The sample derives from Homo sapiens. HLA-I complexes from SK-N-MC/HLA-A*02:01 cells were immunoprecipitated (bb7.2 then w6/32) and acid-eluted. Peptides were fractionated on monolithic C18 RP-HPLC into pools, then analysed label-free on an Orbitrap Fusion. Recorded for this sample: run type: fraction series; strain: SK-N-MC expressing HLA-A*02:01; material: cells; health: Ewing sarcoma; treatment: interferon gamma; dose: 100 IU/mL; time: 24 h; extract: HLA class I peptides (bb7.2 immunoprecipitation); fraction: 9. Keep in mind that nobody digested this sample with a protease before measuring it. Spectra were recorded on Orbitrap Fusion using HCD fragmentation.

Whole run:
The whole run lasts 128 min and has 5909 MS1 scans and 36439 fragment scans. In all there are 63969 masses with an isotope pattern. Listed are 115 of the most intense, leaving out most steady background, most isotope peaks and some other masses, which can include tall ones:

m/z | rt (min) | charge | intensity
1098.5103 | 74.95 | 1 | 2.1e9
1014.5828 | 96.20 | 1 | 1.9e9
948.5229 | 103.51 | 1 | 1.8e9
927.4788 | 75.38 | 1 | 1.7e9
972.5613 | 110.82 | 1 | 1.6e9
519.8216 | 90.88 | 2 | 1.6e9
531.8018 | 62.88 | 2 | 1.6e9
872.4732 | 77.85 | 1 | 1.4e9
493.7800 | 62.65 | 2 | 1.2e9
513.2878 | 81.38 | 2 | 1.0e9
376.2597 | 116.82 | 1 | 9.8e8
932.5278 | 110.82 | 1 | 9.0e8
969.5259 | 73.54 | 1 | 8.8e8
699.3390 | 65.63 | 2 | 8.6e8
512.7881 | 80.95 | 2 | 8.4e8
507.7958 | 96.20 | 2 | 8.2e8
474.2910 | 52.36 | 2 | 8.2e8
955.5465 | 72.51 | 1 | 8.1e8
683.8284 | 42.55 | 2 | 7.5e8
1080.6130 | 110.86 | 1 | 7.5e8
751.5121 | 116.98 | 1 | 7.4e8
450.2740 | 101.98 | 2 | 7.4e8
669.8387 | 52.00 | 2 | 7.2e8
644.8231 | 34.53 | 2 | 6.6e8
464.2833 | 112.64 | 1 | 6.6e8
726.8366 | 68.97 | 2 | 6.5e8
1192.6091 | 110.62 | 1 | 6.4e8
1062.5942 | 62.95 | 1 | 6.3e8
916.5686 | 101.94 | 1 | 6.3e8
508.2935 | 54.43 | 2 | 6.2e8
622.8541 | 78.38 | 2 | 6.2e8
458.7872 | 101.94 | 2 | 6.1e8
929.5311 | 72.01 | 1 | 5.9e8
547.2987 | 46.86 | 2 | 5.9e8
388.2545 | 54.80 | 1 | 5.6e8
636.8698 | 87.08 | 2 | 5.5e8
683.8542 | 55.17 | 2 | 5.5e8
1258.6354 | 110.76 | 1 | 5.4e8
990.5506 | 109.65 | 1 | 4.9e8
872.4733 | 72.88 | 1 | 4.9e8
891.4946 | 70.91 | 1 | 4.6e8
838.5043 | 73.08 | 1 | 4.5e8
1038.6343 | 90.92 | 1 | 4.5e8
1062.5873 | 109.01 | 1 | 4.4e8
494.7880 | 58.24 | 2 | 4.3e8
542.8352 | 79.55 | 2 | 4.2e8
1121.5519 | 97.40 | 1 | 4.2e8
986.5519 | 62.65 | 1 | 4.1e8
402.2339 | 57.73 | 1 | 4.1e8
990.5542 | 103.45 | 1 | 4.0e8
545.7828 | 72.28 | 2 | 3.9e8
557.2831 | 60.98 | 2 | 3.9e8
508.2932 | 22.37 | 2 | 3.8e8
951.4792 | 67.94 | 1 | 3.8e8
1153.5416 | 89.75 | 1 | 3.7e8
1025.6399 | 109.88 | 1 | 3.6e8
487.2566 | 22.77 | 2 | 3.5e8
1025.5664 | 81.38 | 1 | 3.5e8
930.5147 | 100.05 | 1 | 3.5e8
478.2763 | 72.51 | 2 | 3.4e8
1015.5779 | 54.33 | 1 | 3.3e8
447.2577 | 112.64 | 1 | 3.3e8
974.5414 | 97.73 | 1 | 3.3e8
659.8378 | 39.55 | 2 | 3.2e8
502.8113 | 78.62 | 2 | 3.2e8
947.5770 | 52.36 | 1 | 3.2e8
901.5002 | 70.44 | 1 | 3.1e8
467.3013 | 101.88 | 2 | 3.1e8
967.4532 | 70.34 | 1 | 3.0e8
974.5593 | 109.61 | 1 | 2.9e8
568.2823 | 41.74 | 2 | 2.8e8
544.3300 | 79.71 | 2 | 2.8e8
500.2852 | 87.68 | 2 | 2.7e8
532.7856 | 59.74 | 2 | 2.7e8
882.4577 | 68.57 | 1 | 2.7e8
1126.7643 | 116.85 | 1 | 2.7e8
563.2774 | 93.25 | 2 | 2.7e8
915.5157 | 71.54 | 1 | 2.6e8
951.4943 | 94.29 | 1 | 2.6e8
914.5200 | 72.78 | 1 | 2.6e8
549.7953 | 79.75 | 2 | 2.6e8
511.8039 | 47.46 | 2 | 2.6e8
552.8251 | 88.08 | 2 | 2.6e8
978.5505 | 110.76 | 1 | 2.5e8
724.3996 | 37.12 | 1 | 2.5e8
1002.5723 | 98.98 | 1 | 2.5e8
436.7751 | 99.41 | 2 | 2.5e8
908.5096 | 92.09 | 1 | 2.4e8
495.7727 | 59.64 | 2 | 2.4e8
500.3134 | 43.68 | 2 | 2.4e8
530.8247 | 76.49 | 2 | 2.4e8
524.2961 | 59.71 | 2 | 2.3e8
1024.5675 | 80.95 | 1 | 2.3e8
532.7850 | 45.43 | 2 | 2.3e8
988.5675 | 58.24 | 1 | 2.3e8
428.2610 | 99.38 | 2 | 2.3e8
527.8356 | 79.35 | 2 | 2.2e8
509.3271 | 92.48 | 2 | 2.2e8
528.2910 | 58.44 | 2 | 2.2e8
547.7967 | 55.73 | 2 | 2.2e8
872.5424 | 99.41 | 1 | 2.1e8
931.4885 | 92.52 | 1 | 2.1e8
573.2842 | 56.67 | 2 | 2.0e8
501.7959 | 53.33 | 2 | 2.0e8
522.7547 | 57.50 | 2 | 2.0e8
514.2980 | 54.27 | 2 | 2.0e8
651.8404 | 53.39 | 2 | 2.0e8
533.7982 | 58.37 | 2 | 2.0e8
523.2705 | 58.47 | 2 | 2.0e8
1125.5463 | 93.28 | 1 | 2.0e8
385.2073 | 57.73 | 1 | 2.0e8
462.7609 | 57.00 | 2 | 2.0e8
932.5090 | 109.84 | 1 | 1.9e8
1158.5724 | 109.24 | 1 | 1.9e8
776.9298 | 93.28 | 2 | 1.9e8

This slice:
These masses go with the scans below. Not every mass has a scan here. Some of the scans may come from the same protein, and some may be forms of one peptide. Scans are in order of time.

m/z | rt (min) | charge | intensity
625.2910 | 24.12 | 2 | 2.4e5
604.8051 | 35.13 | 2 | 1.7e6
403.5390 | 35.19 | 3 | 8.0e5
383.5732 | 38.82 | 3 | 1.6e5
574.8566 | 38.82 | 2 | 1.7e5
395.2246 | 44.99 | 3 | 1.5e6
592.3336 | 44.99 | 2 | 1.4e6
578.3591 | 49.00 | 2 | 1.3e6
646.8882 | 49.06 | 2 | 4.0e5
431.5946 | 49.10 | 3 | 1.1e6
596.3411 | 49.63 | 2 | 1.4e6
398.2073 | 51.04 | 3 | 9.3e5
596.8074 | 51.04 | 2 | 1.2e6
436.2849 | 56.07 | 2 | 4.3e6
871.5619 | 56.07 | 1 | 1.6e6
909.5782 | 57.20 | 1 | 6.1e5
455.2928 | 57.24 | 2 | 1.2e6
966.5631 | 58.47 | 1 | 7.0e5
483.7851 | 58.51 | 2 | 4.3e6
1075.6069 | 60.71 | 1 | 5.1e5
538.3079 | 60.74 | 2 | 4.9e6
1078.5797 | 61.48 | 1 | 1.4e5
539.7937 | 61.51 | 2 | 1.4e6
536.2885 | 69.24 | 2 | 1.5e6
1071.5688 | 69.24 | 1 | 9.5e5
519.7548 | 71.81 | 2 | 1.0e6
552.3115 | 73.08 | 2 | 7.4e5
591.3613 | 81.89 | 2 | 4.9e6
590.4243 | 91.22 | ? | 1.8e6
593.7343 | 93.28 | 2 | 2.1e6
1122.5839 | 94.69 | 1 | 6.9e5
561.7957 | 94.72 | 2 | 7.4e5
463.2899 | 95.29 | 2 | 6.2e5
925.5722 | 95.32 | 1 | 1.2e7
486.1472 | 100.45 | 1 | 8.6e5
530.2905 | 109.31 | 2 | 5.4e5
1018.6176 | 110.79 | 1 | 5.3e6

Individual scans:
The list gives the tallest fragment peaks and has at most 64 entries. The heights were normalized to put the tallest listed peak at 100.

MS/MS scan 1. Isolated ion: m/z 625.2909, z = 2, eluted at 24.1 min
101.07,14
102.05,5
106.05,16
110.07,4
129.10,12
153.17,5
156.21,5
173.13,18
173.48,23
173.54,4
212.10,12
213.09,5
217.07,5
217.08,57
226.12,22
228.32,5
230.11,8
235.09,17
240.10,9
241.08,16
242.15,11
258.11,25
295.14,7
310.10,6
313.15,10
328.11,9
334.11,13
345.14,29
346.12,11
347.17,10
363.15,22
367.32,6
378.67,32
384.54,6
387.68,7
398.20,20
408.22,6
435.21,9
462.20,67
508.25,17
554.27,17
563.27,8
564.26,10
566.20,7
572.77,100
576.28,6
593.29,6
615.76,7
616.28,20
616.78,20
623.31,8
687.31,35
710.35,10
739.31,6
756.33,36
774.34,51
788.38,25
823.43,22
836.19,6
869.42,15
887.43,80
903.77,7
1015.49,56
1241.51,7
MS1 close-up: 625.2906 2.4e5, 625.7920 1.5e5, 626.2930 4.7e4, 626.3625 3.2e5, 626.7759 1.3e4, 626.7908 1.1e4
Match: KM[Oxidation]ADPQSIQES
How sure: 99%
Source protein: Cytoplasmic FMR1-interacting protein 1 (CYFIP1, Q7L576) (or a close relative)
Peaks accounted for: 101.07 (immonium Q); 102.05 (immonium E); 106.05 (y1); 213.09 (internal DP); 217.08 (y2-H2O); 226.12 (internal PQ); 230.11 (internal QE-CO); 235.09 (y2); 240.10 (internal QE-H2O); 242.15 (internal IQ); 258.11 (internal QE); 295.14 (internal PQS-H2O); 313.15 (internal PQS); 334.11 (internal M[Oxidation]AD); 345.14 (y3-H2O); 346.12 (y3-NH3); 347.17 (b3); 363.15 (y3); 378.67 (b7-H2O²⁺); 387.68 (b7²⁺); 398.20 (b4-CH4SO); 435.21 (b8-H2O²⁺); 462.20 (b4); 508.25 (b9²⁺); 563.27 (y5); 564.26 (b10-NH3²⁺); 572.77 (b10²⁺); 593.29 (parent-CH4SO²⁺); 616.28 (parent-H2O²⁺); 616.78 (parent-NH3²⁺); 623.31 (b6-CH4SO); 687.31 (b6); 710.35 (b7-CH4SO); 756.33 (b7-H2O); 774.34 (b7); 788.38 (y7); 823.43 (b8-CH4SO); 869.42 (b8-H2O); 887.43 (b8); 1015.49 (b9)

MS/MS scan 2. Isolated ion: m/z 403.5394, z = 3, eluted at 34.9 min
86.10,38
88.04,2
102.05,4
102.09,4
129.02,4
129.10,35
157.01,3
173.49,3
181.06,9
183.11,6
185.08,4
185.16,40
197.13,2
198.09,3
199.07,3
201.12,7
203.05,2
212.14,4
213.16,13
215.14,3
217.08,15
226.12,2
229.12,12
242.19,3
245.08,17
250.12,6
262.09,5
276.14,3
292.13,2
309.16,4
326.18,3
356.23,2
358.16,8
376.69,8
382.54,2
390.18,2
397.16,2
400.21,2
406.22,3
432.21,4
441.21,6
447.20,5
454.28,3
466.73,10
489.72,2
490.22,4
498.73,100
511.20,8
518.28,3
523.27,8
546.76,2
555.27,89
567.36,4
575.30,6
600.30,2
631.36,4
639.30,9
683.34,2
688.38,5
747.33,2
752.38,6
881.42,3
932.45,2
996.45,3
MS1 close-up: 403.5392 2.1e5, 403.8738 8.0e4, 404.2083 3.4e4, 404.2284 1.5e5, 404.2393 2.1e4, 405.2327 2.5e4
Match: VLDELKNM[Oxidation]KC
How sure: 99%
Source protein: Cytoplasmic FMR1-interacting protein 1 (CYFIP1, Q7L576) (or a close relative)
Peaks accounted for: 86.10 (immonium L/I); 88.04 (immonium D); 102.05 (immonium E); 185.16 (a2); 201.12 (internal LD-CO); 213.16 (b2); 217.08 (internal DE-CO); 229.12 (internal LD); 242.19 (internal LK); 245.08 (internal DE); 250.12 (y2); 262.09 (internal NM[Oxidation]); 276.14 (internal M[Oxidation]K); 356.23 (internal LKN); 358.16 (internal LDE); 376.69 (y6²⁺); 390.18 (internal KNM[Oxidation]); 397.16 (y3); 432.21 (y7-H2O²⁺); 441.21 (y7²⁺); 447.20 (y4-CH4SO); 466.73 (y8-CH4SO²⁺); 489.72 (y8-H2O²⁺); 490.22 (y8-NH3²⁺); 498.73 (y8²⁺); 511.20 (y4); 518.28 (internal KNM[Oxidation]K); 523.27 (y9-CH4SO²⁺); 546.76 (y9-NH3²⁺); 555.27 (y9²⁺); 575.30 (y5-CH4SO); 639.30 (y5); 688.38 (y6-CH4SO); 752.38 (y6); 881.42 (y7); 932.45 (y8-CH4SO); 996.45 (y8)

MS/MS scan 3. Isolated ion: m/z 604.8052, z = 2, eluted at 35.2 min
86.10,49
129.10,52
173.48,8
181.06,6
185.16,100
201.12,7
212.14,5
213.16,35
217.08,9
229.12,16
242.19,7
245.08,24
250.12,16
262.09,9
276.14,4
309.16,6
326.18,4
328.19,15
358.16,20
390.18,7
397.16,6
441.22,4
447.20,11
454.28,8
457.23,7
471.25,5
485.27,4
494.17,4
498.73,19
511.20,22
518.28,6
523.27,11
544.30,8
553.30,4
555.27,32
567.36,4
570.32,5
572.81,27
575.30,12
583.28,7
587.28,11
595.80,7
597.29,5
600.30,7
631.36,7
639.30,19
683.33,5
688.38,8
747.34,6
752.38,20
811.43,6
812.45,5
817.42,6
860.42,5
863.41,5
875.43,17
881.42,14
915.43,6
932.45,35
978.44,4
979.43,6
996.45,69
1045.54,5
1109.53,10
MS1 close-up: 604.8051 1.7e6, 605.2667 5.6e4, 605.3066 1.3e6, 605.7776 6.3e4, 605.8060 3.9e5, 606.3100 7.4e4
Same neutral mass as scan 2, in a different charge state and at about the same time. Recurring here: scan 2's y4, y5, y6, y7, y7²⁺, y8, y8²⁺ and y9²⁺.
Match: VLDELKNM[Oxidation]KC
How sure: 99%
Source protein: Cytoplasmic FMR1-interacting protein 1 (CYFIP1, Q7L576) (or a close relative)
Peaks accounted for: 86.10 (immonium L/I); 185.16 (a2); 201.12 (internal LD-CO); 213.16 (b2); 217.08 (internal DE-CO); 229.12 (internal LD); 242.19 (internal LK); 245.08 (internal DE); 250.12 (y2); 262.09 (internal NM[Oxidation]); 276.14 (internal M[Oxidation]K); 328.19 (b3); 358.16 (internal LDE); 390.18 (internal KNM[Oxidation]); 397.16 (y3); 441.22 (y7²⁺); 447.20 (y4-CH4SO); 457.23 (b4); 471.25 (b8-H2O²⁺); 485.27 (internal ELKN); 494.17 (y4-NH3); 498.73 (y8²⁺); 511.20 (y4); 518.28 (internal KNM[Oxidation]K); 523.27 (y9-CH4SO²⁺); 544.30 (b9²⁺); 555.27 (y9²⁺); 570.32 (b5); 572.81 (parent-CH4SO²⁺); 575.30 (y5-CH4SO); 595.80 (parent-H2O²⁺); 639.30 (y5); 688.38 (y6-CH4SO); 752.38 (y6); 812.45 (b7); 817.42 (y7-CH4SO); 863.41 (y7-H2O); 881.42 (y7); 932.45 (y8-CH4SO); 978.44 (y8-H2O); 979.43 (y8-NH3); 996.45 (y8); 1045.54 (y9-CH4SO); 1109.53 (y9)

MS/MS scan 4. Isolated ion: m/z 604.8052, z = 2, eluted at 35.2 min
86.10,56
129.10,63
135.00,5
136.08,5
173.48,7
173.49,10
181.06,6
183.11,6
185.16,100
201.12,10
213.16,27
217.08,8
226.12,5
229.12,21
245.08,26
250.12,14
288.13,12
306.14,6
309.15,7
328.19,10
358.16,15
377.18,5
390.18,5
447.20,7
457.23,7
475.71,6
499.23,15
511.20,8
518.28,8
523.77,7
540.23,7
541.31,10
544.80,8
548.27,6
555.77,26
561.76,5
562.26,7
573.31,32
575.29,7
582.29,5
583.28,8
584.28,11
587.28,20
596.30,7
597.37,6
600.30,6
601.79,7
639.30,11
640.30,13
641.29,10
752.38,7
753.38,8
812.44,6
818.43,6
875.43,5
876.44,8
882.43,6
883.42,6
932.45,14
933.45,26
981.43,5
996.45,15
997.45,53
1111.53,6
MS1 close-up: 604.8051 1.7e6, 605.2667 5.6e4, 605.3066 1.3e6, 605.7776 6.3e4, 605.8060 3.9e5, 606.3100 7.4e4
The same precursor as scan 3 and at about the same time. Recurring here: scan 3's b2, b3, b4, y2, y4, y5, y6 and y8.
Match: VLDELKNM[Oxidation]KC
How sure: 99%
Source protein: Cytoplasmic FMR1-interacting protein 1 (CYFIP1, Q7L576) (or a close relative)
Peaks accounted for: 86.10 (immonium L/I); 185.16 (a2); 213.16 (b2); 250.12 (y2); 328.19 (b3); 358.16 (internal LDE); 390.18 (internal KNM[Oxidation]); 447.20 (y4-CH4SO); 457.23 (b4); 511.20 (y4); 518.28 (internal KNM[Oxidation]K); 575.29 (y5-CH4SO); 639.30 (y5); 752.38 (y6); 932.45 (y8-CH4SO); 996.45 (y8)

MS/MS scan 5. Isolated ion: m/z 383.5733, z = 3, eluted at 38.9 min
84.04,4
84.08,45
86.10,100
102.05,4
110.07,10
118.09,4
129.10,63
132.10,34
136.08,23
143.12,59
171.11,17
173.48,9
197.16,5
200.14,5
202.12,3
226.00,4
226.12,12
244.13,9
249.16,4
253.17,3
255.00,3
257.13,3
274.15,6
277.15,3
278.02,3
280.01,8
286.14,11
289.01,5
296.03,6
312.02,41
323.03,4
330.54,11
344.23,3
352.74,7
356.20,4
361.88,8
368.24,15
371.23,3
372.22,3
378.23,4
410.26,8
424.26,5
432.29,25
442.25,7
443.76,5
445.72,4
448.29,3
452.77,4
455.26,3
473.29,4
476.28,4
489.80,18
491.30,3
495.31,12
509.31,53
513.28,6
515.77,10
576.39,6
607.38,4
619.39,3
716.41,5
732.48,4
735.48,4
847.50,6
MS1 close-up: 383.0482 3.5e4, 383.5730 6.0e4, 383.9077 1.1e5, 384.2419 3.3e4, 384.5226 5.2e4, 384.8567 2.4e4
Match: GLDKKAKYIL
How sure: 99%
Source protein: T-box transcription factor TBX3 (TBX3, O15119) (or a close relative)
Peaks accounted for: 84.08 (immonium K-NH3); 86.10 (immonium L/I); 132.10 (y1); 136.08 (immonium Y); 143.12 (a2); 171.11 (b2); 200.14 (internal KA); 244.13 (internal DK); 249.16 (internal YI-CO); 277.15 (internal YI); 286.14 (b3); 368.24 (y6²⁺); 371.23 (b7²⁺); 372.22 (internal DKK); 432.29 (y7²⁺); 443.76 (b8-H2O²⁺); 452.77 (b8²⁺); 476.28 (internal AKYI); 489.80 (y8²⁺); 491.30 (internal KAKY); 509.31 (b9²⁺); 607.38 (y5); 735.48 (y6)

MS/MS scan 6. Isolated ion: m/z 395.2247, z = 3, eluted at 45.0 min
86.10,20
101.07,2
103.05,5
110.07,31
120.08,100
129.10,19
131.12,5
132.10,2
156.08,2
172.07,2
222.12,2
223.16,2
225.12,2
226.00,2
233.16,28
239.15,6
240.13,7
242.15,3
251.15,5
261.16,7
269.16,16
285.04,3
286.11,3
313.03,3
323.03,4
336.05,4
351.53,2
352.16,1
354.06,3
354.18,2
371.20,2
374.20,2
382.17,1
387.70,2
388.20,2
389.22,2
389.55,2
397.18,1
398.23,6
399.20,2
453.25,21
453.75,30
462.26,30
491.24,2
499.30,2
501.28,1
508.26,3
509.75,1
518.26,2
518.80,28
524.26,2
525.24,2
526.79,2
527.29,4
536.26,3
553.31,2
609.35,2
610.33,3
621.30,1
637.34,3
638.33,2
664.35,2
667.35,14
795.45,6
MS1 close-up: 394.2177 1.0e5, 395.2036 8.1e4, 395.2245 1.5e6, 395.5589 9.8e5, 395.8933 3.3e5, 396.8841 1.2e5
Match: FIQKGNLNIH
How sure: 98%
Source protein: Zinc finger protein 649 (ZNF649, Q9BS31)
Peaks accounted for: 86.10 (immonium L/I); 101.07 (immonium Q); 110.07 (immonium H); 120.08 (immonium F); 156.08 (y1); 172.07 (internal GN); 233.16 (a2); 240.13 (y4-NH3²⁺); 242.15 (internal IQ); 251.15 (y2-H2O); 261.16 (b2); 269.16 (y2); 371.20 (b3-H2O); 389.22 (b3); 389.55 (parent-NH3³⁺); 398.23 (y7²⁺); 399.20 (internal GNLN); 453.75 (y8-NH3²⁺); 462.26 (y8²⁺); 499.30 (b4-H2O); 518.80 (y9²⁺); 610.33 (y5); 667.35 (y6); 795.45 (y7)

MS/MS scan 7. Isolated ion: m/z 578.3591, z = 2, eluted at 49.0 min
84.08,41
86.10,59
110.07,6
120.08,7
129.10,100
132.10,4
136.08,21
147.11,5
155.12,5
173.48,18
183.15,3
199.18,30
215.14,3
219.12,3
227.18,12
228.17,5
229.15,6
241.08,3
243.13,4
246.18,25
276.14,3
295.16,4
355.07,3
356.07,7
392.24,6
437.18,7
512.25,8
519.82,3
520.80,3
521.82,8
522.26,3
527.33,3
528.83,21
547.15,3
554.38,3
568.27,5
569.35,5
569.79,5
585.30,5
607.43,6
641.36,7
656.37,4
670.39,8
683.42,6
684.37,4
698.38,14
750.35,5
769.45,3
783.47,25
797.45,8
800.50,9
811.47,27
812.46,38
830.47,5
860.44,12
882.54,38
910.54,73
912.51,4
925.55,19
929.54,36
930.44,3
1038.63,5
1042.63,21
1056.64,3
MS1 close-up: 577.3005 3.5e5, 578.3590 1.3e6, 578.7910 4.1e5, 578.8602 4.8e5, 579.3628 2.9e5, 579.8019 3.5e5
Match: ILEERGLVKV
How sure: 99%
Source protein: Leucine-rich repeat and calponin homology domain-containing protein 2 (LRCH2, Q5VUJ6)
Peaks accounted for: 84.08 (immonium K-NH3); 86.10 (immonium L/I); 199.18 (a2); 215.14 (internal LE-CO); 227.18 (b2); 228.17 (y2-H2O); 229.15 (y2-NH3); 243.13 (internal LE); 246.18 (y2); 392.24 (y7-NH3²⁺); 519.82 (b9²⁺); 521.82 (y9²⁺); 569.35 (parent-H2O²⁺); 641.36 (b5); 670.39 (a6); 698.38 (b6); 783.47 (y7-NH3); 800.50 (y7); 811.47 (b7); 882.54 (a8); 910.54 (b8); 912.51 (y8-NH3); 929.54 (y8); 1038.63 (b9); 1042.63 (y9)

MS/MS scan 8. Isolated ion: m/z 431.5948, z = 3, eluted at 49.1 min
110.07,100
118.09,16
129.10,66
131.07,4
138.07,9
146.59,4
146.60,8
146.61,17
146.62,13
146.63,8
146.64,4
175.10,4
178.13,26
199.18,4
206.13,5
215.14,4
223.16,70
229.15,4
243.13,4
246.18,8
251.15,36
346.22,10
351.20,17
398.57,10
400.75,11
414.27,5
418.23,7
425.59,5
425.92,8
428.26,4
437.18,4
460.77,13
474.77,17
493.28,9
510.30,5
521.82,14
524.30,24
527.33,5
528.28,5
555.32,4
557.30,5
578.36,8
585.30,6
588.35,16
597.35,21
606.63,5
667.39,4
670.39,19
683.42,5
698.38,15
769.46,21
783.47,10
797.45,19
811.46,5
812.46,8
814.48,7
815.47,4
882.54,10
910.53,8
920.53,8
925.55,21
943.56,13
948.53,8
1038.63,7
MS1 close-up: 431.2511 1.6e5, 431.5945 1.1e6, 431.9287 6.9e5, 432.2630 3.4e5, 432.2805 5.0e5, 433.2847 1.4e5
Relative to scan 7, the neutral mass is about 137.06 Da heavier. Shared peaks include scan 7's y2 and y9²⁺. Shifted by that mass, divided by the ion's charge: that scan's b7 to 948.53 (b8 here), b9²⁺ to 588.35 (b10²⁺ here).
Match: HILEERGLVKV
How sure: 99%
Source protein: Leucine-rich repeat and calponin homology domain-containing protein 2 (LRCH2, Q5VUJ6)
Peaks accounted for: 110.07 (immonium H); 118.09 (y1); 215.14 (internal LE-CO); 223.16 (a2); 229.15 (y2-NH3); 243.13 (internal LE); 246.18 (y2); 251.15 (b2); 346.22 (b3-H2O); 400.75 (y7²⁺); 418.23 (b7²⁺); 425.59 (parent-H2O³⁺); 425.92 (parent-NH3³⁺); 474.77 (b8²⁺); 493.28 (b4); 521.82 (y9²⁺); 524.30 (b9²⁺); 528.28 (internal LEER); 578.36 (y10²⁺); 588.35 (b10²⁺); 783.47 (y7-NH3); 920.53 (a8); 948.53 (b8)

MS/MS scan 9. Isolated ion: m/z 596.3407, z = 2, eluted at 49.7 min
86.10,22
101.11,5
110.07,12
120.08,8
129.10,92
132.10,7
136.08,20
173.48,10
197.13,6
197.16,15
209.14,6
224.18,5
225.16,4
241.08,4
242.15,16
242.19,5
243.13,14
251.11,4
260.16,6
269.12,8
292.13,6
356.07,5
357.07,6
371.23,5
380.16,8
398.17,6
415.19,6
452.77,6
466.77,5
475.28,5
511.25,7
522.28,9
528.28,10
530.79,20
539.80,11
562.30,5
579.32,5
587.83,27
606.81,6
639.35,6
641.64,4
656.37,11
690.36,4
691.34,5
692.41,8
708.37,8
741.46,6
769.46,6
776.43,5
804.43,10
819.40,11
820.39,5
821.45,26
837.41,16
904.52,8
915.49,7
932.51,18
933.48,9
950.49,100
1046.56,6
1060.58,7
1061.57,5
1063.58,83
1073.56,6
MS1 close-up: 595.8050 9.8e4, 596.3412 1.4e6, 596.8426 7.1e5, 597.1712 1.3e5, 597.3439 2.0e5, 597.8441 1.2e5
Match: KLEERIYQI
How sure: 99%
Source protein: Synaptonemal complex central element protein 2 (SYCE2, Q6PIF2)
Peaks accounted for: 86.10 (immonium L/I); 101.11 (a1); 132.10 (y1); 136.08 (immonium Y); 224.18 (b2-H2O); 225.16 (b2-NH3); 242.15 (y2-H2O); 242.19 (b2); 243.13 (y2-NH3); 260.16 (y2); 292.13 (internal YQ); 371.23 (b3); 415.19 (internal EER); 466.77 (b7²⁺); 522.28 (b8-NH3²⁺); 528.28 (internal LEER); 530.79 (b8²⁺); 562.30 (internal ERIY); 587.83 (parent-NH3²⁺); 639.35 (b5-NH3); 656.37 (b5); 692.41 (y5); 741.46 (a6); 769.46 (b6); 804.43 (y6-NH3); 821.45 (y6); 915.49 (b7-NH3); 933.48 (y7-NH3); 950.49 (y7); 1046.56 (y8-NH3); 1060.58 (b8); 1063.58 (y8)

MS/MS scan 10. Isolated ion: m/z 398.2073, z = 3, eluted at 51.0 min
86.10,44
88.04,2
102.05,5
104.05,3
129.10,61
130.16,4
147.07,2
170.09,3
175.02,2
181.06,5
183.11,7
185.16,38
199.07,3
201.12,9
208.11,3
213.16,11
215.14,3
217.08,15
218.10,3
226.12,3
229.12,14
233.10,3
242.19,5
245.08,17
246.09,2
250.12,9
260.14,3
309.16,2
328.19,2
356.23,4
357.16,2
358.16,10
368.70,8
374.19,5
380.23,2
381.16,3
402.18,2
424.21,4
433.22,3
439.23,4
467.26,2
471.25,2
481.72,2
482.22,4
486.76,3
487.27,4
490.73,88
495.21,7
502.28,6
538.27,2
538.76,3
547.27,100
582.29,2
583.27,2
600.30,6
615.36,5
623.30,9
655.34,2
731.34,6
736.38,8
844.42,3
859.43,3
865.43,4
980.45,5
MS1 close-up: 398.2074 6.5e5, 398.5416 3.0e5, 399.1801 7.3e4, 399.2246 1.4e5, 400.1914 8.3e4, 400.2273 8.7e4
Compared with scan 3, the neutral mass is about 16.00 Da lighter. Recurring here: scan 3's b2, b3 and y2. Shifted by that mass: scan 3's y3 to 381.16, y4 to 495.21, y5 to 623.30, y6 to 736.38, y7 to 865.43.
Match: VLDELKNMKC
How sure: 99%
Source protein: Cytoplasmic FMR1-interacting protein 1 (CYFIP1, Q7L576) (or a close relative)
Peaks accounted for: 86.10 (immonium L/I); 88.04 (immonium D); 102.05 (immonium E); 104.05 (immonium M); 185.16 (a2); 201.12 (internal LD-CO); 213.16 (b2); 217.08 (internal DE-CO); 218.10 (internal NM-CO); 229.12 (internal LD); 233.10 (y2-NH3); 242.19 (internal LK); 245.08 (internal DE); 246.09 (internal NM); 250.12 (y2); 260.14 (internal MK); 328.19 (b3); 356.23 (internal LKN); 358.16 (internal LDE); 368.70 (y6²⁺); 374.19 (internal KNM); 381.16 (y3); 424.21 (y7-H2O²⁺); 433.22 (y7²⁺); 471.25 (internal LDEL); 481.72 (y8-H2O²⁺); 482.22 (y8-NH3²⁺); 487.27 (internal LKNM); 490.73 (y8²⁺); 495.21 (y4); 502.28 (internal KNMK); 538.27 (y9-H2O²⁺); 538.76 (y9-NH3²⁺); 547.27 (y9²⁺); 623.30 (y5); 736.38 (y6); 865.43 (y7); 980.45 (y8)

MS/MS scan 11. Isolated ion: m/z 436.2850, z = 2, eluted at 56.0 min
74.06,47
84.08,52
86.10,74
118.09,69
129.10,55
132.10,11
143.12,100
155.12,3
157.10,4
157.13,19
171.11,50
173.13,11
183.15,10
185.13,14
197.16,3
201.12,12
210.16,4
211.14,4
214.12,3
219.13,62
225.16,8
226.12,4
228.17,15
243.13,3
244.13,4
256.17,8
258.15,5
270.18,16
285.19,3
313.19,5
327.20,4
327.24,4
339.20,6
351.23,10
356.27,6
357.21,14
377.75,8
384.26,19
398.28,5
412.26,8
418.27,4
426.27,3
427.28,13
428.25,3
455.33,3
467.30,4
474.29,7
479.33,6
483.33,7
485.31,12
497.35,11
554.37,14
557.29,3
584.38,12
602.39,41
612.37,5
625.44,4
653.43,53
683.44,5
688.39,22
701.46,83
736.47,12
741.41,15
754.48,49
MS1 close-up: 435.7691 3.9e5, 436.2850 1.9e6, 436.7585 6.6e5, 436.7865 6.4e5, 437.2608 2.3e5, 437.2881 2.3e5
Match: GLVKVGVTV
How sure: 99%
Source protein: Leucine-rich repeat and calponin homology domain-containing protein 2 (LRCH2, Q5VUJ6)
Peaks accounted for: 74.06 (immonium T); 84.08 (immonium K-NH3); 86.10 (immonium L/I); 118.09 (y1); 129.10 (internal VG-CO); 143.12 (a2); 157.10 (internal VG); 171.11 (b2); 201.12 (y2-H2O); 219.13 (y2); 228.17 (internal VK); 256.17 (internal VGV); 258.15 (internal GVT); 270.18 (b3); 285.19 (internal KVG); 327.24 (internal VKV); 351.23 (y7²⁺); 357.21 (y4-H2O); 377.75 (b8²⁺); 384.26 (internal VKVG); 398.28 (b4); 427.28 (parent-H2O²⁺); 474.29 (y5); 479.33 (b5-H2O); 497.35 (b5); 554.37 (b6); 584.38 (y6-H2O); 602.39 (y6); 625.44 (a7); 653.43 (b7); 683.44 (y7-H2O); 701.46 (y7); 736.47 (b8-H2O); 754.48 (b8)

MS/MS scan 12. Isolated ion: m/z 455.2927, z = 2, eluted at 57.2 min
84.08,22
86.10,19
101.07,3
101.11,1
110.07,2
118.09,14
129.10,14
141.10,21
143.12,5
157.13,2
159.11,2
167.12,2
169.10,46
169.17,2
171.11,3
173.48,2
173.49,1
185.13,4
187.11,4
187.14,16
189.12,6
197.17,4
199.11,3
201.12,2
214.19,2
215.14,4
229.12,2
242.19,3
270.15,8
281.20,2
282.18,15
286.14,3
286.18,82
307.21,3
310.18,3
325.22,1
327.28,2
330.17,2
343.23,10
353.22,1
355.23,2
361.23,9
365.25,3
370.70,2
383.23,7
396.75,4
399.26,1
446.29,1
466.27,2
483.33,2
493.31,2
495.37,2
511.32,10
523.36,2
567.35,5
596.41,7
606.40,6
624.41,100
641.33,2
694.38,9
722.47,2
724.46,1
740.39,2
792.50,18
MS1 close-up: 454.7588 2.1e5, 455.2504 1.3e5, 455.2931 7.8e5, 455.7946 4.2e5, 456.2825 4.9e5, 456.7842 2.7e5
Match: KITPAIPAV
How sure: 99%
Source protein: Palmitoyltransferase ZDHHC14 (ZDHHC14, Q8IZN3)
Peaks accounted for: 84.08 (immonium K-NH3); 86.10 (immonium L/I); 101.11 (a1); 118.09 (y1); 141.10 (internal PA-CO); 157.13 (internal AI-CO); 169.10 (internal PA); 171.11 (y2-H2O); 185.13 (internal AI); 187.14 (internal IT-CO); 189.12 (y2); 199.11 (internal TP); 214.19 (a2); 215.14 (internal IT); 242.19 (b2); 270.15 (internal TPA); 282.18 (internal PAI); 286.18 (y3); 325.22 (b3-H2O); 343.23 (b3); 353.22 (internal AIPA); 361.23 (b7²⁺); 383.23 (internal ITPA); 396.75 (b8²⁺); 399.26 (y4); 446.29 (parent-H2O²⁺); 483.33 (a5); 493.31 (b5-H2O); 511.32 (b5); 567.35 (y6); 596.41 (a6); 606.40 (b6-H2O); 624.41 (b6); 792.50 (b8)

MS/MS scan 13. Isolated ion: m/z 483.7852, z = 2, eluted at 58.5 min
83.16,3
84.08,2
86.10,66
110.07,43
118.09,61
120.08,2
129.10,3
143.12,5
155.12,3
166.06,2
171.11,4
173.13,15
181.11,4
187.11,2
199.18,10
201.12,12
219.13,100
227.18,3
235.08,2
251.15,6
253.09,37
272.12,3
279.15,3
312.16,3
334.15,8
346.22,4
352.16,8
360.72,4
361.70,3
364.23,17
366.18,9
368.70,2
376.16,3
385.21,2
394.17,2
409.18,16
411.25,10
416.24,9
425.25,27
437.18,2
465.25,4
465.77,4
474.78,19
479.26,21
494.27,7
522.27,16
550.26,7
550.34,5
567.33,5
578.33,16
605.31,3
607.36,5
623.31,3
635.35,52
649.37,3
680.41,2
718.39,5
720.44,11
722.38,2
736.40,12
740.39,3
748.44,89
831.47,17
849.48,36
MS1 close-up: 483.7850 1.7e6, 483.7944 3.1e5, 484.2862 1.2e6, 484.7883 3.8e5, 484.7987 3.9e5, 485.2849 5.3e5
Match: IIHDVGITV
How sure: 99%
Source protein: Armadillo repeat-containing X-linked protein 5 (ARMCX5, Q6P1M9)
Peaks accounted for: 86.10 (immonium L/I); 110.07 (immonium H); 118.09 (y1); 143.12 (internal GI-CO); 171.11 (internal GI); 199.18 (a2); 201.12 (y2-H2O); 219.13 (y2); 227.18 (b2); 251.15 (internal IH); 253.09 (internal HD); 272.12 (internal DVG); 346.22 (b3-H2O); 352.16 (internal HDV); 361.70 (y7-H2O²⁺); 364.23 (b3); 366.18 (internal IHD); 385.21 (internal DVGI); 409.18 (internal HDVG); 416.24 (b8-H2O²⁺); 425.25 (b8²⁺); 465.25 (internal IHDV); 474.78 (parent-H2O²⁺); 479.26 (b4); 550.34 (a5); 578.33 (b5); 607.36 (a6); 635.35 (b6); 720.44 (a7); 722.38 (y7-H2O); 740.39 (y7); 748.44 (b7); 831.47 (b8-H2O); 849.48 (b8)

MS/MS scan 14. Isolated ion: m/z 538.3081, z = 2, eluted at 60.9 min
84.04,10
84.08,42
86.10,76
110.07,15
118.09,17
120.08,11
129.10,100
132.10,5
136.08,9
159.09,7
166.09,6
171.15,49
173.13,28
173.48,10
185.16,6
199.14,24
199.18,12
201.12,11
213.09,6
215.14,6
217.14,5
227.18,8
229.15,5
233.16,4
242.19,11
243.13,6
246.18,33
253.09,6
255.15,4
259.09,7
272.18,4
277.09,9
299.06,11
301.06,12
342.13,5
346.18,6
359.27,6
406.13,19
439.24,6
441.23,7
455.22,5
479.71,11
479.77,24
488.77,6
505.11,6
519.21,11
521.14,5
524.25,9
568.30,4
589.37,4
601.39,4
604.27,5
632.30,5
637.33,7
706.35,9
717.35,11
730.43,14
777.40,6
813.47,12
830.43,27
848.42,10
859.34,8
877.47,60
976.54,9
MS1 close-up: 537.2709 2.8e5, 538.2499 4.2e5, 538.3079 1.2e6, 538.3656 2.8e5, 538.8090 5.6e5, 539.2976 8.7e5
Match: VVM[Oxidation]EELLKV
How sure: 99%
Source protein: Cytoplasmic FMR1-interacting protein 1 (CYFIP1, Q7L576)
Peaks accounted for: 84.04 (immonium E-H2O); 84.08 (immonium K-NH3); 86.10 (immonium L/I); 118.09 (y1); 171.15 (a2); 199.14 (b2); 199.18 (internal LL-CO); 215.14 (internal EL-CO); 227.18 (internal LL); 229.15 (y2-NH3); 242.19 (internal LK); 243.13 (internal EL); 246.18 (y2); 259.09 (internal EE); 277.09 (internal M[Oxidation]E); 346.18 (b3); 359.27 (y3); 406.13 (internal M[Oxidation]EE); 439.24 (y7²⁺); 479.77 (b8²⁺); 488.77 (y8²⁺); 519.21 (internal M[Oxidation]EEL); 601.39 (y5); 604.27 (b5); 717.35 (b6); 730.43 (y6); 813.47 (y7-CH4SO); 830.43 (b7); 877.47 (y7); 976.54 (y8)

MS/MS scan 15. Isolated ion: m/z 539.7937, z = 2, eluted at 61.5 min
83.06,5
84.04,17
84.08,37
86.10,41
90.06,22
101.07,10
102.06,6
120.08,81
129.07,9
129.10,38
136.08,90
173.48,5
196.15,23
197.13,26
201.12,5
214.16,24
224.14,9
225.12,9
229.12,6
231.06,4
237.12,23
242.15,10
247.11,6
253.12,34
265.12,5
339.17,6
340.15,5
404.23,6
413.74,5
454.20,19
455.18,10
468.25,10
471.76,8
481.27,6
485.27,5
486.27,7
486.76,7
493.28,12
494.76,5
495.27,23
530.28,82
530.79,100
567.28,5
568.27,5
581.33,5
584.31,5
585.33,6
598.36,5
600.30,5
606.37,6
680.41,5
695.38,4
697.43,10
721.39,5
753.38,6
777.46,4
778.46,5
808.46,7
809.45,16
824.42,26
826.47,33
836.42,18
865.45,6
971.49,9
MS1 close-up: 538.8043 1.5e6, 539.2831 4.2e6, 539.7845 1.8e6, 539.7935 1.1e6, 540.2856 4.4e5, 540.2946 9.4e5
Match: QLKDIVEYA
How sure: 98%
Source protein: Cytoplasmic FMR1-interacting protein 1 (CYFIP1, Q7L576)
Peaks accounted for: 84.04 (immonium E-H2O); 84.08 (immonium K-NH3); 86.10 (immonium L/I); 90.06 (y1); 101.07 (a1); 102.06 (immonium E); 136.08 (immonium Y); 201.12 (internal DI-CO); 214.16 (a2); 224.14 (b2-H2O); 225.12 (b2-NH3); 229.12 (internal DI); 242.15 (b2); 253.12 (y2); 413.74 (b7²⁺); 468.25 (b4-NH3); 485.27 (b4); 486.27 (b8-H2O²⁺); 486.76 (b8-NH3²⁺); 495.27 (b8²⁺); 530.79 (parent-H2O²⁺); 581.33 (b5-NH3); 598.36 (b5); 680.41 (b6-NH3); 697.43 (b6); 808.46 (b7-H2O); 809.45 (b7-NH3); 826.47 (b7)
Probable co-eluting peptide: QLDDLKGAFA, 2+, precursor 539.28. Ions: 237.12 (y2); 493.28 (y5); 606.37 (y6); 721.39 (y7); 836.42 (y8)

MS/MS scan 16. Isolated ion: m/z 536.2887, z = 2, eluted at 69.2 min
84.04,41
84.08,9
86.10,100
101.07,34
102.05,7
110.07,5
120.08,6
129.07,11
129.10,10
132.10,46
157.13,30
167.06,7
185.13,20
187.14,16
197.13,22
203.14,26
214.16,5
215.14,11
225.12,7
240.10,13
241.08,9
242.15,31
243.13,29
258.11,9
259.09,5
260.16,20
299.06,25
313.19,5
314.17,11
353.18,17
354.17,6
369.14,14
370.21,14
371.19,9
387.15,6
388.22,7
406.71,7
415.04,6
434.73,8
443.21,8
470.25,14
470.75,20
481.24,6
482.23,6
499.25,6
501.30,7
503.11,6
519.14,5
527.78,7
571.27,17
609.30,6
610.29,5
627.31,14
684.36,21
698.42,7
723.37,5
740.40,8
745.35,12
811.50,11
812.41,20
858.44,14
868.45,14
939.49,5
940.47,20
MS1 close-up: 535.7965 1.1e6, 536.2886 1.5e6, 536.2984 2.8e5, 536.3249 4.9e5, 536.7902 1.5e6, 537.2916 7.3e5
Match: ALEEQLQQI
How sure: 99%
Source protein: Keratin, type I cytoskeletal 10 (KRT10, P13645) (or a close relative), a common contaminant
Peaks accounted for: 84.04 (immonium E-H2O); 86.10 (immonium L/I); 101.07 (immonium Q); 102.05 (immonium E); 132.10 (y1); 157.13 (a2); 185.13 (b2); 240.10 (internal EQ-H2O); 241.08 (internal EE-H2O); 242.15 (y2-H2O); 243.13 (y2-NH3); 258.11 (internal EQ); 259.09 (internal EE); 260.16 (y2); 314.17 (b3); 369.14 (internal EEQ-H2O); 370.21 (y3-H2O); 371.19 (y3-NH3); 387.15 (internal EEQ); 388.22 (y3); 443.21 (b4); 499.25 (internal EQLQ); 501.30 (y4); 527.78 (parent-NH3²⁺); 571.27 (b5); 684.36 (b6); 740.40 (y6-H2O); 812.41 (b7); 940.47 (b8)

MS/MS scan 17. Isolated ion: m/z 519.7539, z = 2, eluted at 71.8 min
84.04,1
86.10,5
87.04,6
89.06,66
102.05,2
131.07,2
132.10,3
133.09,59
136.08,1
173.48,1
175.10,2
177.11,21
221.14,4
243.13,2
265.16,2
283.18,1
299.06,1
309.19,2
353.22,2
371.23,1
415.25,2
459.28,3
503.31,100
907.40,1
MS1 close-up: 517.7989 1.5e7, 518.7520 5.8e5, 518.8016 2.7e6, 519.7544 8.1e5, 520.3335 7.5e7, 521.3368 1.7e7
Match: EVISGYEEL
How sure: 60%
Runners-up: anything else, probability 40%
Source protein: Cytoplasmic FMR1-interacting protein 1 (CYFIP1, Q7L576), if the peptide is right
Peaks accounted for: 84.04 (immonium E-H2O); 86.10 (immonium L/I); 102.05 (a1); 132.10 (y1); 136.08 (immonium Y); 243.13 (y2-H2O); 907.40 (b8)

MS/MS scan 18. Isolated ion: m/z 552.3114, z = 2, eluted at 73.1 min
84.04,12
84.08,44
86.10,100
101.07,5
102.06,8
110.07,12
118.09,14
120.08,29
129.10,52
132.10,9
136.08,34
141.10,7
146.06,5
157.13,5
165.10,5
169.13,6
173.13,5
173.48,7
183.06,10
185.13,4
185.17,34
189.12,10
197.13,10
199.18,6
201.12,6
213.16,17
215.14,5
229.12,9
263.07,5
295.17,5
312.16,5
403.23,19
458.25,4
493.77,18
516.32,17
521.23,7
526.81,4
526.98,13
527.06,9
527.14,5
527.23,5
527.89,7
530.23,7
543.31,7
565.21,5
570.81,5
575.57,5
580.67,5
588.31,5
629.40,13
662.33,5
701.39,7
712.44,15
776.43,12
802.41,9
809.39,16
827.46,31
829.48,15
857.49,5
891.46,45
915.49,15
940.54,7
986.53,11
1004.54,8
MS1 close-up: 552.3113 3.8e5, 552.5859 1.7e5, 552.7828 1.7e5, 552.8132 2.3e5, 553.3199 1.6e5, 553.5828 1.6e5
Match: VLDM[Oxidation]LIREV
How sure: 99%
Source protein: Radial spoke head protein 3 homolog (RSPH3, Q86UC2)
Peaks accounted for: 84.04 (immonium E-H2O); 86.10 (immonium L/I); 102.06 (immonium E); 118.09 (y1); 185.17 (a2); 213.16 (b2); 229.12 (y2-H2O); 263.07 (internal DM[Oxidation]); 403.23 (y3); 493.77 (b8²⁺); 516.32 (y4); 543.31 (parent-H2O²⁺); 588.31 (b5); 629.40 (y5); 701.39 (b6); 712.44 (y6-CH4SO); 776.43 (y6); 827.46 (y7-CH4SO); 857.49 (b7); 891.46 (y7); 986.53 (b8); 1004.54 (y8)

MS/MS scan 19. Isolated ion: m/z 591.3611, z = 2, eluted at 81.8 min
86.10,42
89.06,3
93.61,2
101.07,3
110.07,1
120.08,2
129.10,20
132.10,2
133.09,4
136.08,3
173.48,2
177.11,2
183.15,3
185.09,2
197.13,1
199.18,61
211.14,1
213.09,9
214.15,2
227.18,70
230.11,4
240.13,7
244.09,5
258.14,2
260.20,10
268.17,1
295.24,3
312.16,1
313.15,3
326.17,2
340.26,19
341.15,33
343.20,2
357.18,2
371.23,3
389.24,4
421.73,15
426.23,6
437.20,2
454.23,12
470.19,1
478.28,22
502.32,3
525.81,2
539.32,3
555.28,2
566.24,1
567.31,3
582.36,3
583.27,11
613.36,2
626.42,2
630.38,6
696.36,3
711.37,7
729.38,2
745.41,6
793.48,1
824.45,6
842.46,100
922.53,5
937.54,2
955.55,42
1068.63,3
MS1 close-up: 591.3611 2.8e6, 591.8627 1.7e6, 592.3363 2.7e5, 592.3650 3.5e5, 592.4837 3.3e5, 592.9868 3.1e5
Match: LLLPDQIEKL
How sure: 99%
Source protein: Oxidation resistance protein 1 (OXR1, Q8N573)
Peaks accounted for: 86.10 (immonium L/I); 101.07 (immonium Q); 132.10 (y1); 183.15 (internal LP-CO); 185.09 (internal PD-CO); 199.18 (a2); 211.14 (internal LP); 213.09 (internal PD); 227.18 (b2); 240.13 (internal EK-H2O); 244.09 (internal DQ); 258.14 (internal EK); 260.20 (y2); 326.17 (internal LPD); 340.26 (b3); 341.15 (internal PDQ); 357.18 (internal DQI); 371.23 (y3-H2O); 389.24 (y3); 421.73 (y7²⁺); 454.23 (internal LPDQ); 478.28 (y8²⁺); 502.32 (y4); 525.81 (b9²⁺); 582.36 (parent-H2O²⁺); 583.27 (internal PDQIE); 613.36 (y5-NH3); 630.38 (y5); 711.37 (internal PDQIEK); 745.41 (y6); 793.48 (b7); 824.45 (y7-H2O); 842.46 (y7); 922.53 (b8); 937.54 (y8-H2O); 955.55 (y8); 1068.63 (y9)

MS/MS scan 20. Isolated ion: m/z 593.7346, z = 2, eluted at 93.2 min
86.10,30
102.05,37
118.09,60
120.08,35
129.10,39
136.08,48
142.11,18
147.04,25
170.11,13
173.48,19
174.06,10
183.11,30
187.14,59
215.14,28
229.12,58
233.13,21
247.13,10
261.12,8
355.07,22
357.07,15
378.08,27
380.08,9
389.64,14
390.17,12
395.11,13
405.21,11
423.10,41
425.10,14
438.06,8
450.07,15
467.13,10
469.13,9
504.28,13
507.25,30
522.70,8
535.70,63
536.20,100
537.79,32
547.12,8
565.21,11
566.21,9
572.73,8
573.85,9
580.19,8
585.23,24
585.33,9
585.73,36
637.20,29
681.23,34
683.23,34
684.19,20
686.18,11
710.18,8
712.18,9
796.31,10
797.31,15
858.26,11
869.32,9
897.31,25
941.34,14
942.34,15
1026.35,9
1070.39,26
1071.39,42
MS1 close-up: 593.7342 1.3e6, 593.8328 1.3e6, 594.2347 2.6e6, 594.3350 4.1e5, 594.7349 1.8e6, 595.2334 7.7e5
Match: none found

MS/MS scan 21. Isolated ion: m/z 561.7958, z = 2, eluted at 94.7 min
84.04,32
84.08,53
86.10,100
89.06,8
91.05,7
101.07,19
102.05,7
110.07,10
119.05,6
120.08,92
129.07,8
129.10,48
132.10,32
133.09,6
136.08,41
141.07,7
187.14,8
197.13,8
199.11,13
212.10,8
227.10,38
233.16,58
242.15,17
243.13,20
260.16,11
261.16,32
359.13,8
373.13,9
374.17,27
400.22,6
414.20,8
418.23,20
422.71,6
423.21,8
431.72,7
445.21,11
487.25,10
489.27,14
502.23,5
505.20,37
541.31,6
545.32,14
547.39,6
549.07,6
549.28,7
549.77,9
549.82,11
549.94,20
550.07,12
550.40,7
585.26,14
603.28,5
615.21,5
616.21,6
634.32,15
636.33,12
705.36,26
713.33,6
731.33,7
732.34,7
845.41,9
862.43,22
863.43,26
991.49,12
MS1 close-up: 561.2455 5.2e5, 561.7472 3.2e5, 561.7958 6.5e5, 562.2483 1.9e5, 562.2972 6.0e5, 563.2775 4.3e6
Match: FLPEFAGTQL
How sure: 99%
Source protein: DNA-(apurinic or apyrimidinic site) endonuclease 2 (APEX2, Q9UBZ4)
Peaks accounted for: 84.04 (immonium E-H2O); 86.10 (immonium L/I); 101.07 (immonium Q); 102.05 (immonium E); 120.08 (immonium F); 129.07 (internal AG); 132.10 (y1); 199.11 (internal PE-CO); 227.10 (internal PE); 233.16 (a2); 242.15 (y2-H2O); 243.13 (y2-NH3); 260.16 (y2); 261.16 (b2); 374.17 (internal PEF); 400.22 (y4-H2O); 418.23 (y4); 445.21 (internal PEFA); 489.27 (y5); 502.23 (internal PEFAG); 603.28 (internal PEFAGT); 634.32 (b5); 636.33 (y6); 705.36 (b6); 845.41 (b8-H2O); 862.43 (y8); 863.43 (b8); 991.49 (b9)

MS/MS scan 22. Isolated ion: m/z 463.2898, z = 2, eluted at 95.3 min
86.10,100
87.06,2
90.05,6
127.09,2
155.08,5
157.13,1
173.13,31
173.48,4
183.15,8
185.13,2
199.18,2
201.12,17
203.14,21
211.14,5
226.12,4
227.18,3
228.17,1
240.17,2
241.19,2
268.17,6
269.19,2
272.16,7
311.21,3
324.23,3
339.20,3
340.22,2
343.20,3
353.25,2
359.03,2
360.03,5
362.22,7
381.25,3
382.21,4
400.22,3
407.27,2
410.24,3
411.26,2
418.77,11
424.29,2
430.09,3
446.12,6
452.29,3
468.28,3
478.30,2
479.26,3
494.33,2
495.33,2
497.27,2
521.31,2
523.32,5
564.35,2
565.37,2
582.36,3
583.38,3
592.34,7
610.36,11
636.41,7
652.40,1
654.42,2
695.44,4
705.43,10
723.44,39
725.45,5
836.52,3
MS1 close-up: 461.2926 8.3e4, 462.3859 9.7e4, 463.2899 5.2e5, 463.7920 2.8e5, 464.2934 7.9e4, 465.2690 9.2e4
Match: SLAAGPLLLA
How sure: 99%
Source protein: Alkaline phosphatase, tissue-nonspecific isozyme (ALPL, P05186)
Peaks accounted for: 86.10 (immonium L/I); 90.05 (y1); 127.09 (internal GP-CO); 155.08 (internal GP); 173.13 (a2); 183.15 (internal PL-CO); 185.13 (y2-H2O); 199.18 (internal LL-CO); 201.12 (b2); 203.14 (y2); 211.14 (internal PL); 226.12 (internal AGP); 227.18 (internal LL); 268.17 (internal GPL); 272.16 (b3); 324.23 (internal PLL); 339.20 (internal AGPL); 343.20 (b4); 381.25 (internal GPLL); 382.21 (b5-H2O); 400.22 (b5); 479.26 (b6-H2O); 497.27 (b6); 582.36 (a7); 583.38 (y6); 592.34 (b7-H2O); 610.36 (b7); 654.42 (y7); 695.44 (a8); 705.43 (b8-H2O); 723.44 (b8); 725.45 (y8); 836.52 (b9)

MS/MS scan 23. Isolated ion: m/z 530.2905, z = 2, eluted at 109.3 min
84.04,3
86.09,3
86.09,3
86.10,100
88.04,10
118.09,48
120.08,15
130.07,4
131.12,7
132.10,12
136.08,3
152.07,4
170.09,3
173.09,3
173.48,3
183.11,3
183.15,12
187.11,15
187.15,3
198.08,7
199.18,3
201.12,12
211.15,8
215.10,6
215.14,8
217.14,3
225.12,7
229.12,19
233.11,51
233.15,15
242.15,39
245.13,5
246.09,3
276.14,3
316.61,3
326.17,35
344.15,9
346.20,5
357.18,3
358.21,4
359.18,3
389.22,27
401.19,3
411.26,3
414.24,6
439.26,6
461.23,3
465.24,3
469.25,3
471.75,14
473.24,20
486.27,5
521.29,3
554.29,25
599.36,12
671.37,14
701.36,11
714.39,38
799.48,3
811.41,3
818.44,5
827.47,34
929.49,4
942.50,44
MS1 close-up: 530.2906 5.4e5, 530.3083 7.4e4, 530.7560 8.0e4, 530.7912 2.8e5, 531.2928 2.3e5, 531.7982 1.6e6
Match: LQFPLDLDV
How sure: 50%
Runners-up: IQFPLDLDV, probability 50%
The sequence fits with Ile and with Leu.
Source protein: Phospholipid scramblase 3 (PLSCR3, Q9NRY6) (or a close relative)
Fragments explained for the first candidate: 84.04 (immonium Q-NH3); 86.10 (immonium L/I); 88.04 (immonium D); 118.09 (y1); 120.08 (immonium F); 183.15 (internal PL-CO); 201.12 (internal LD-CO); 211.15 (internal PL); 215.10 (y2-H2O); 217.14 (internal FP-CO); 225.12 (b2-NH3); 229.12 (internal LD); 233.11 (y2); 242.15 (b2); 245.13 (internal FP); 276.14 (internal QF); 326.17 (internal PLD); 344.15 (internal DLD); 346.20 (y3); 358.21 (internal FPL); 389.22 (b3); 439.26 (internal PLDL); 461.23 (y4); 469.25 (b4-NH3); 473.24 (internal FPLD); 486.27 (b4); 521.29 (parent-H2O²⁺); 554.29 (internal PLDLD); 599.36 (b5); 671.37 (y6); 714.39 (b6); 799.48 (a7); 818.44 (y7); 827.47 (b7); 942.50 (b8)

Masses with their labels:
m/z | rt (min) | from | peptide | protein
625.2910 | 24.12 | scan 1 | KM[Oxidation]ADPQSIQES | CYFIP1 (or a close relative)
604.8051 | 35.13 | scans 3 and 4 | VLDELKNM[Oxidation]KC | CYFIP1 (or a close relative)
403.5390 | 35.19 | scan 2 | VLDELKNM[Oxidation]KC | CYFIP1 (or a close relative)
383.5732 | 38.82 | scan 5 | GLDKKAKYIL | TBX3 (or a close relative)
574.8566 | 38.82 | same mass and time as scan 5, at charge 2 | GLDKKAKYIL | TBX3 (or a close relative)
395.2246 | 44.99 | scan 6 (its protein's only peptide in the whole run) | FIQKGNLNIH | ZNF649 (rests on one peptide)
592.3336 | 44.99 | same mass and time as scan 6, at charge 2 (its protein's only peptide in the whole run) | FIQKGNLNIH | ZNF649 (rests on one peptide)
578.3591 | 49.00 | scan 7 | ILEERGLVKV | LRCH2
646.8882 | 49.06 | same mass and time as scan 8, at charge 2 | HILEERGLVKV | LRCH2
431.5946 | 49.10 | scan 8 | HILEERGLVKV | LRCH2
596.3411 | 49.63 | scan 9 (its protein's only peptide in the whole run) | KLEERIYQI | SYCE2 (rests on one peptide)
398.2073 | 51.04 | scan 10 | VLDELKNMKC | CYFIP1 (or a close relative)
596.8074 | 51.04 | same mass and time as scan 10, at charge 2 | VLDELKNMKC | CYFIP1 (or a close relative)
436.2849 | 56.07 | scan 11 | GLVKVGVTV | LRCH2
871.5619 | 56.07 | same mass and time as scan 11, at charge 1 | GLVKVGVTV | LRCH2
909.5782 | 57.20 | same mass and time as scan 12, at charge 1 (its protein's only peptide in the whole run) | KITPAIPAV | ZDHHC14 (rests on one peptide)
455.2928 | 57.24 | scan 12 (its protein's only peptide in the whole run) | KITPAIPAV | ZDHHC14 (rests on one peptide)
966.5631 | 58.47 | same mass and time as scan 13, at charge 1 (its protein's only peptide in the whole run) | IIHDVGITV | ARMCX5 (rests on one peptide)
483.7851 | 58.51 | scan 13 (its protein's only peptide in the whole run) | IIHDVGITV | ARMCX5 (rests on one peptide)
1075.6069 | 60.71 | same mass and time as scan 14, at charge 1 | VVM[Oxidation]EELLKV | CYFIP1
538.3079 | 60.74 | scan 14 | VVM[Oxidation]EELLKV | CYFIP1
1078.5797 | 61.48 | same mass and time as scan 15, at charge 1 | QLKDIVEYA | CYFIP1
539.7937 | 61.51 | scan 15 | QLKDIVEYA | CYFIP1
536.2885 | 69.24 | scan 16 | ALEEQLQQI | KRT10 (or a close relative), a contaminant
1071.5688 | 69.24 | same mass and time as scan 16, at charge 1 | ALEEQLQQI | KRT10 (or a close relative), a contaminant
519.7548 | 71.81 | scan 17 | EVISGYEEL (uncertain) | CYFIP1, if the peptide is right
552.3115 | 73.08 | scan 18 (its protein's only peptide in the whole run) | VLDM[Oxidation]LIREV | RSPH3 (rests on one peptide)
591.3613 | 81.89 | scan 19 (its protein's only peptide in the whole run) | LLLPDQIEKL | OXR1 (rests on one peptide)
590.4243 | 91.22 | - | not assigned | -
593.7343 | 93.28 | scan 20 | not assigned | -
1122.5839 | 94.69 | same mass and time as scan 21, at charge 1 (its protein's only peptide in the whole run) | FLPEFAGTQL | APEX2 (rests on one peptide)
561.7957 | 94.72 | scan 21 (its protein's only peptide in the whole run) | FLPEFAGTQL | APEX2 (rests on one peptide)
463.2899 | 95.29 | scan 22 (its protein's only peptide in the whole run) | SLAAGPLLLA | ALPL (rests on one peptide)
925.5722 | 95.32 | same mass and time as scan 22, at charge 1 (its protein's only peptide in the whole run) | SLAAGPLLLA | ALPL (rests on one peptide)
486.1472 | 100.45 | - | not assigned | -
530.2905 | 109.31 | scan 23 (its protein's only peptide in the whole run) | LQFPLDLDV (I or L uncertain) | PLSCR3 (or a close relative) (rests on one peptide)
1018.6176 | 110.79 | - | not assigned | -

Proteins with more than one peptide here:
- Scans 1, 2, 3, 4, 10, 14 and 15: 4 peptides of Cytoplasmic FMR1-interacting protein 1 (CYFIP1, Q7L576). These scans cover residues 170-179, 197-207, 928-936 and 979-987 of its 1253 residues. 2 of the peptides could also come from a close relative. Scan 17 may belong here too.
- Scans 7, 8 and 11: 3 peptides of Leucine-rich repeat and calponin homology domain-containing protein 2 (LRCH2, Q5VUJ6). These scans cover residues 734-748 of its 765 residues.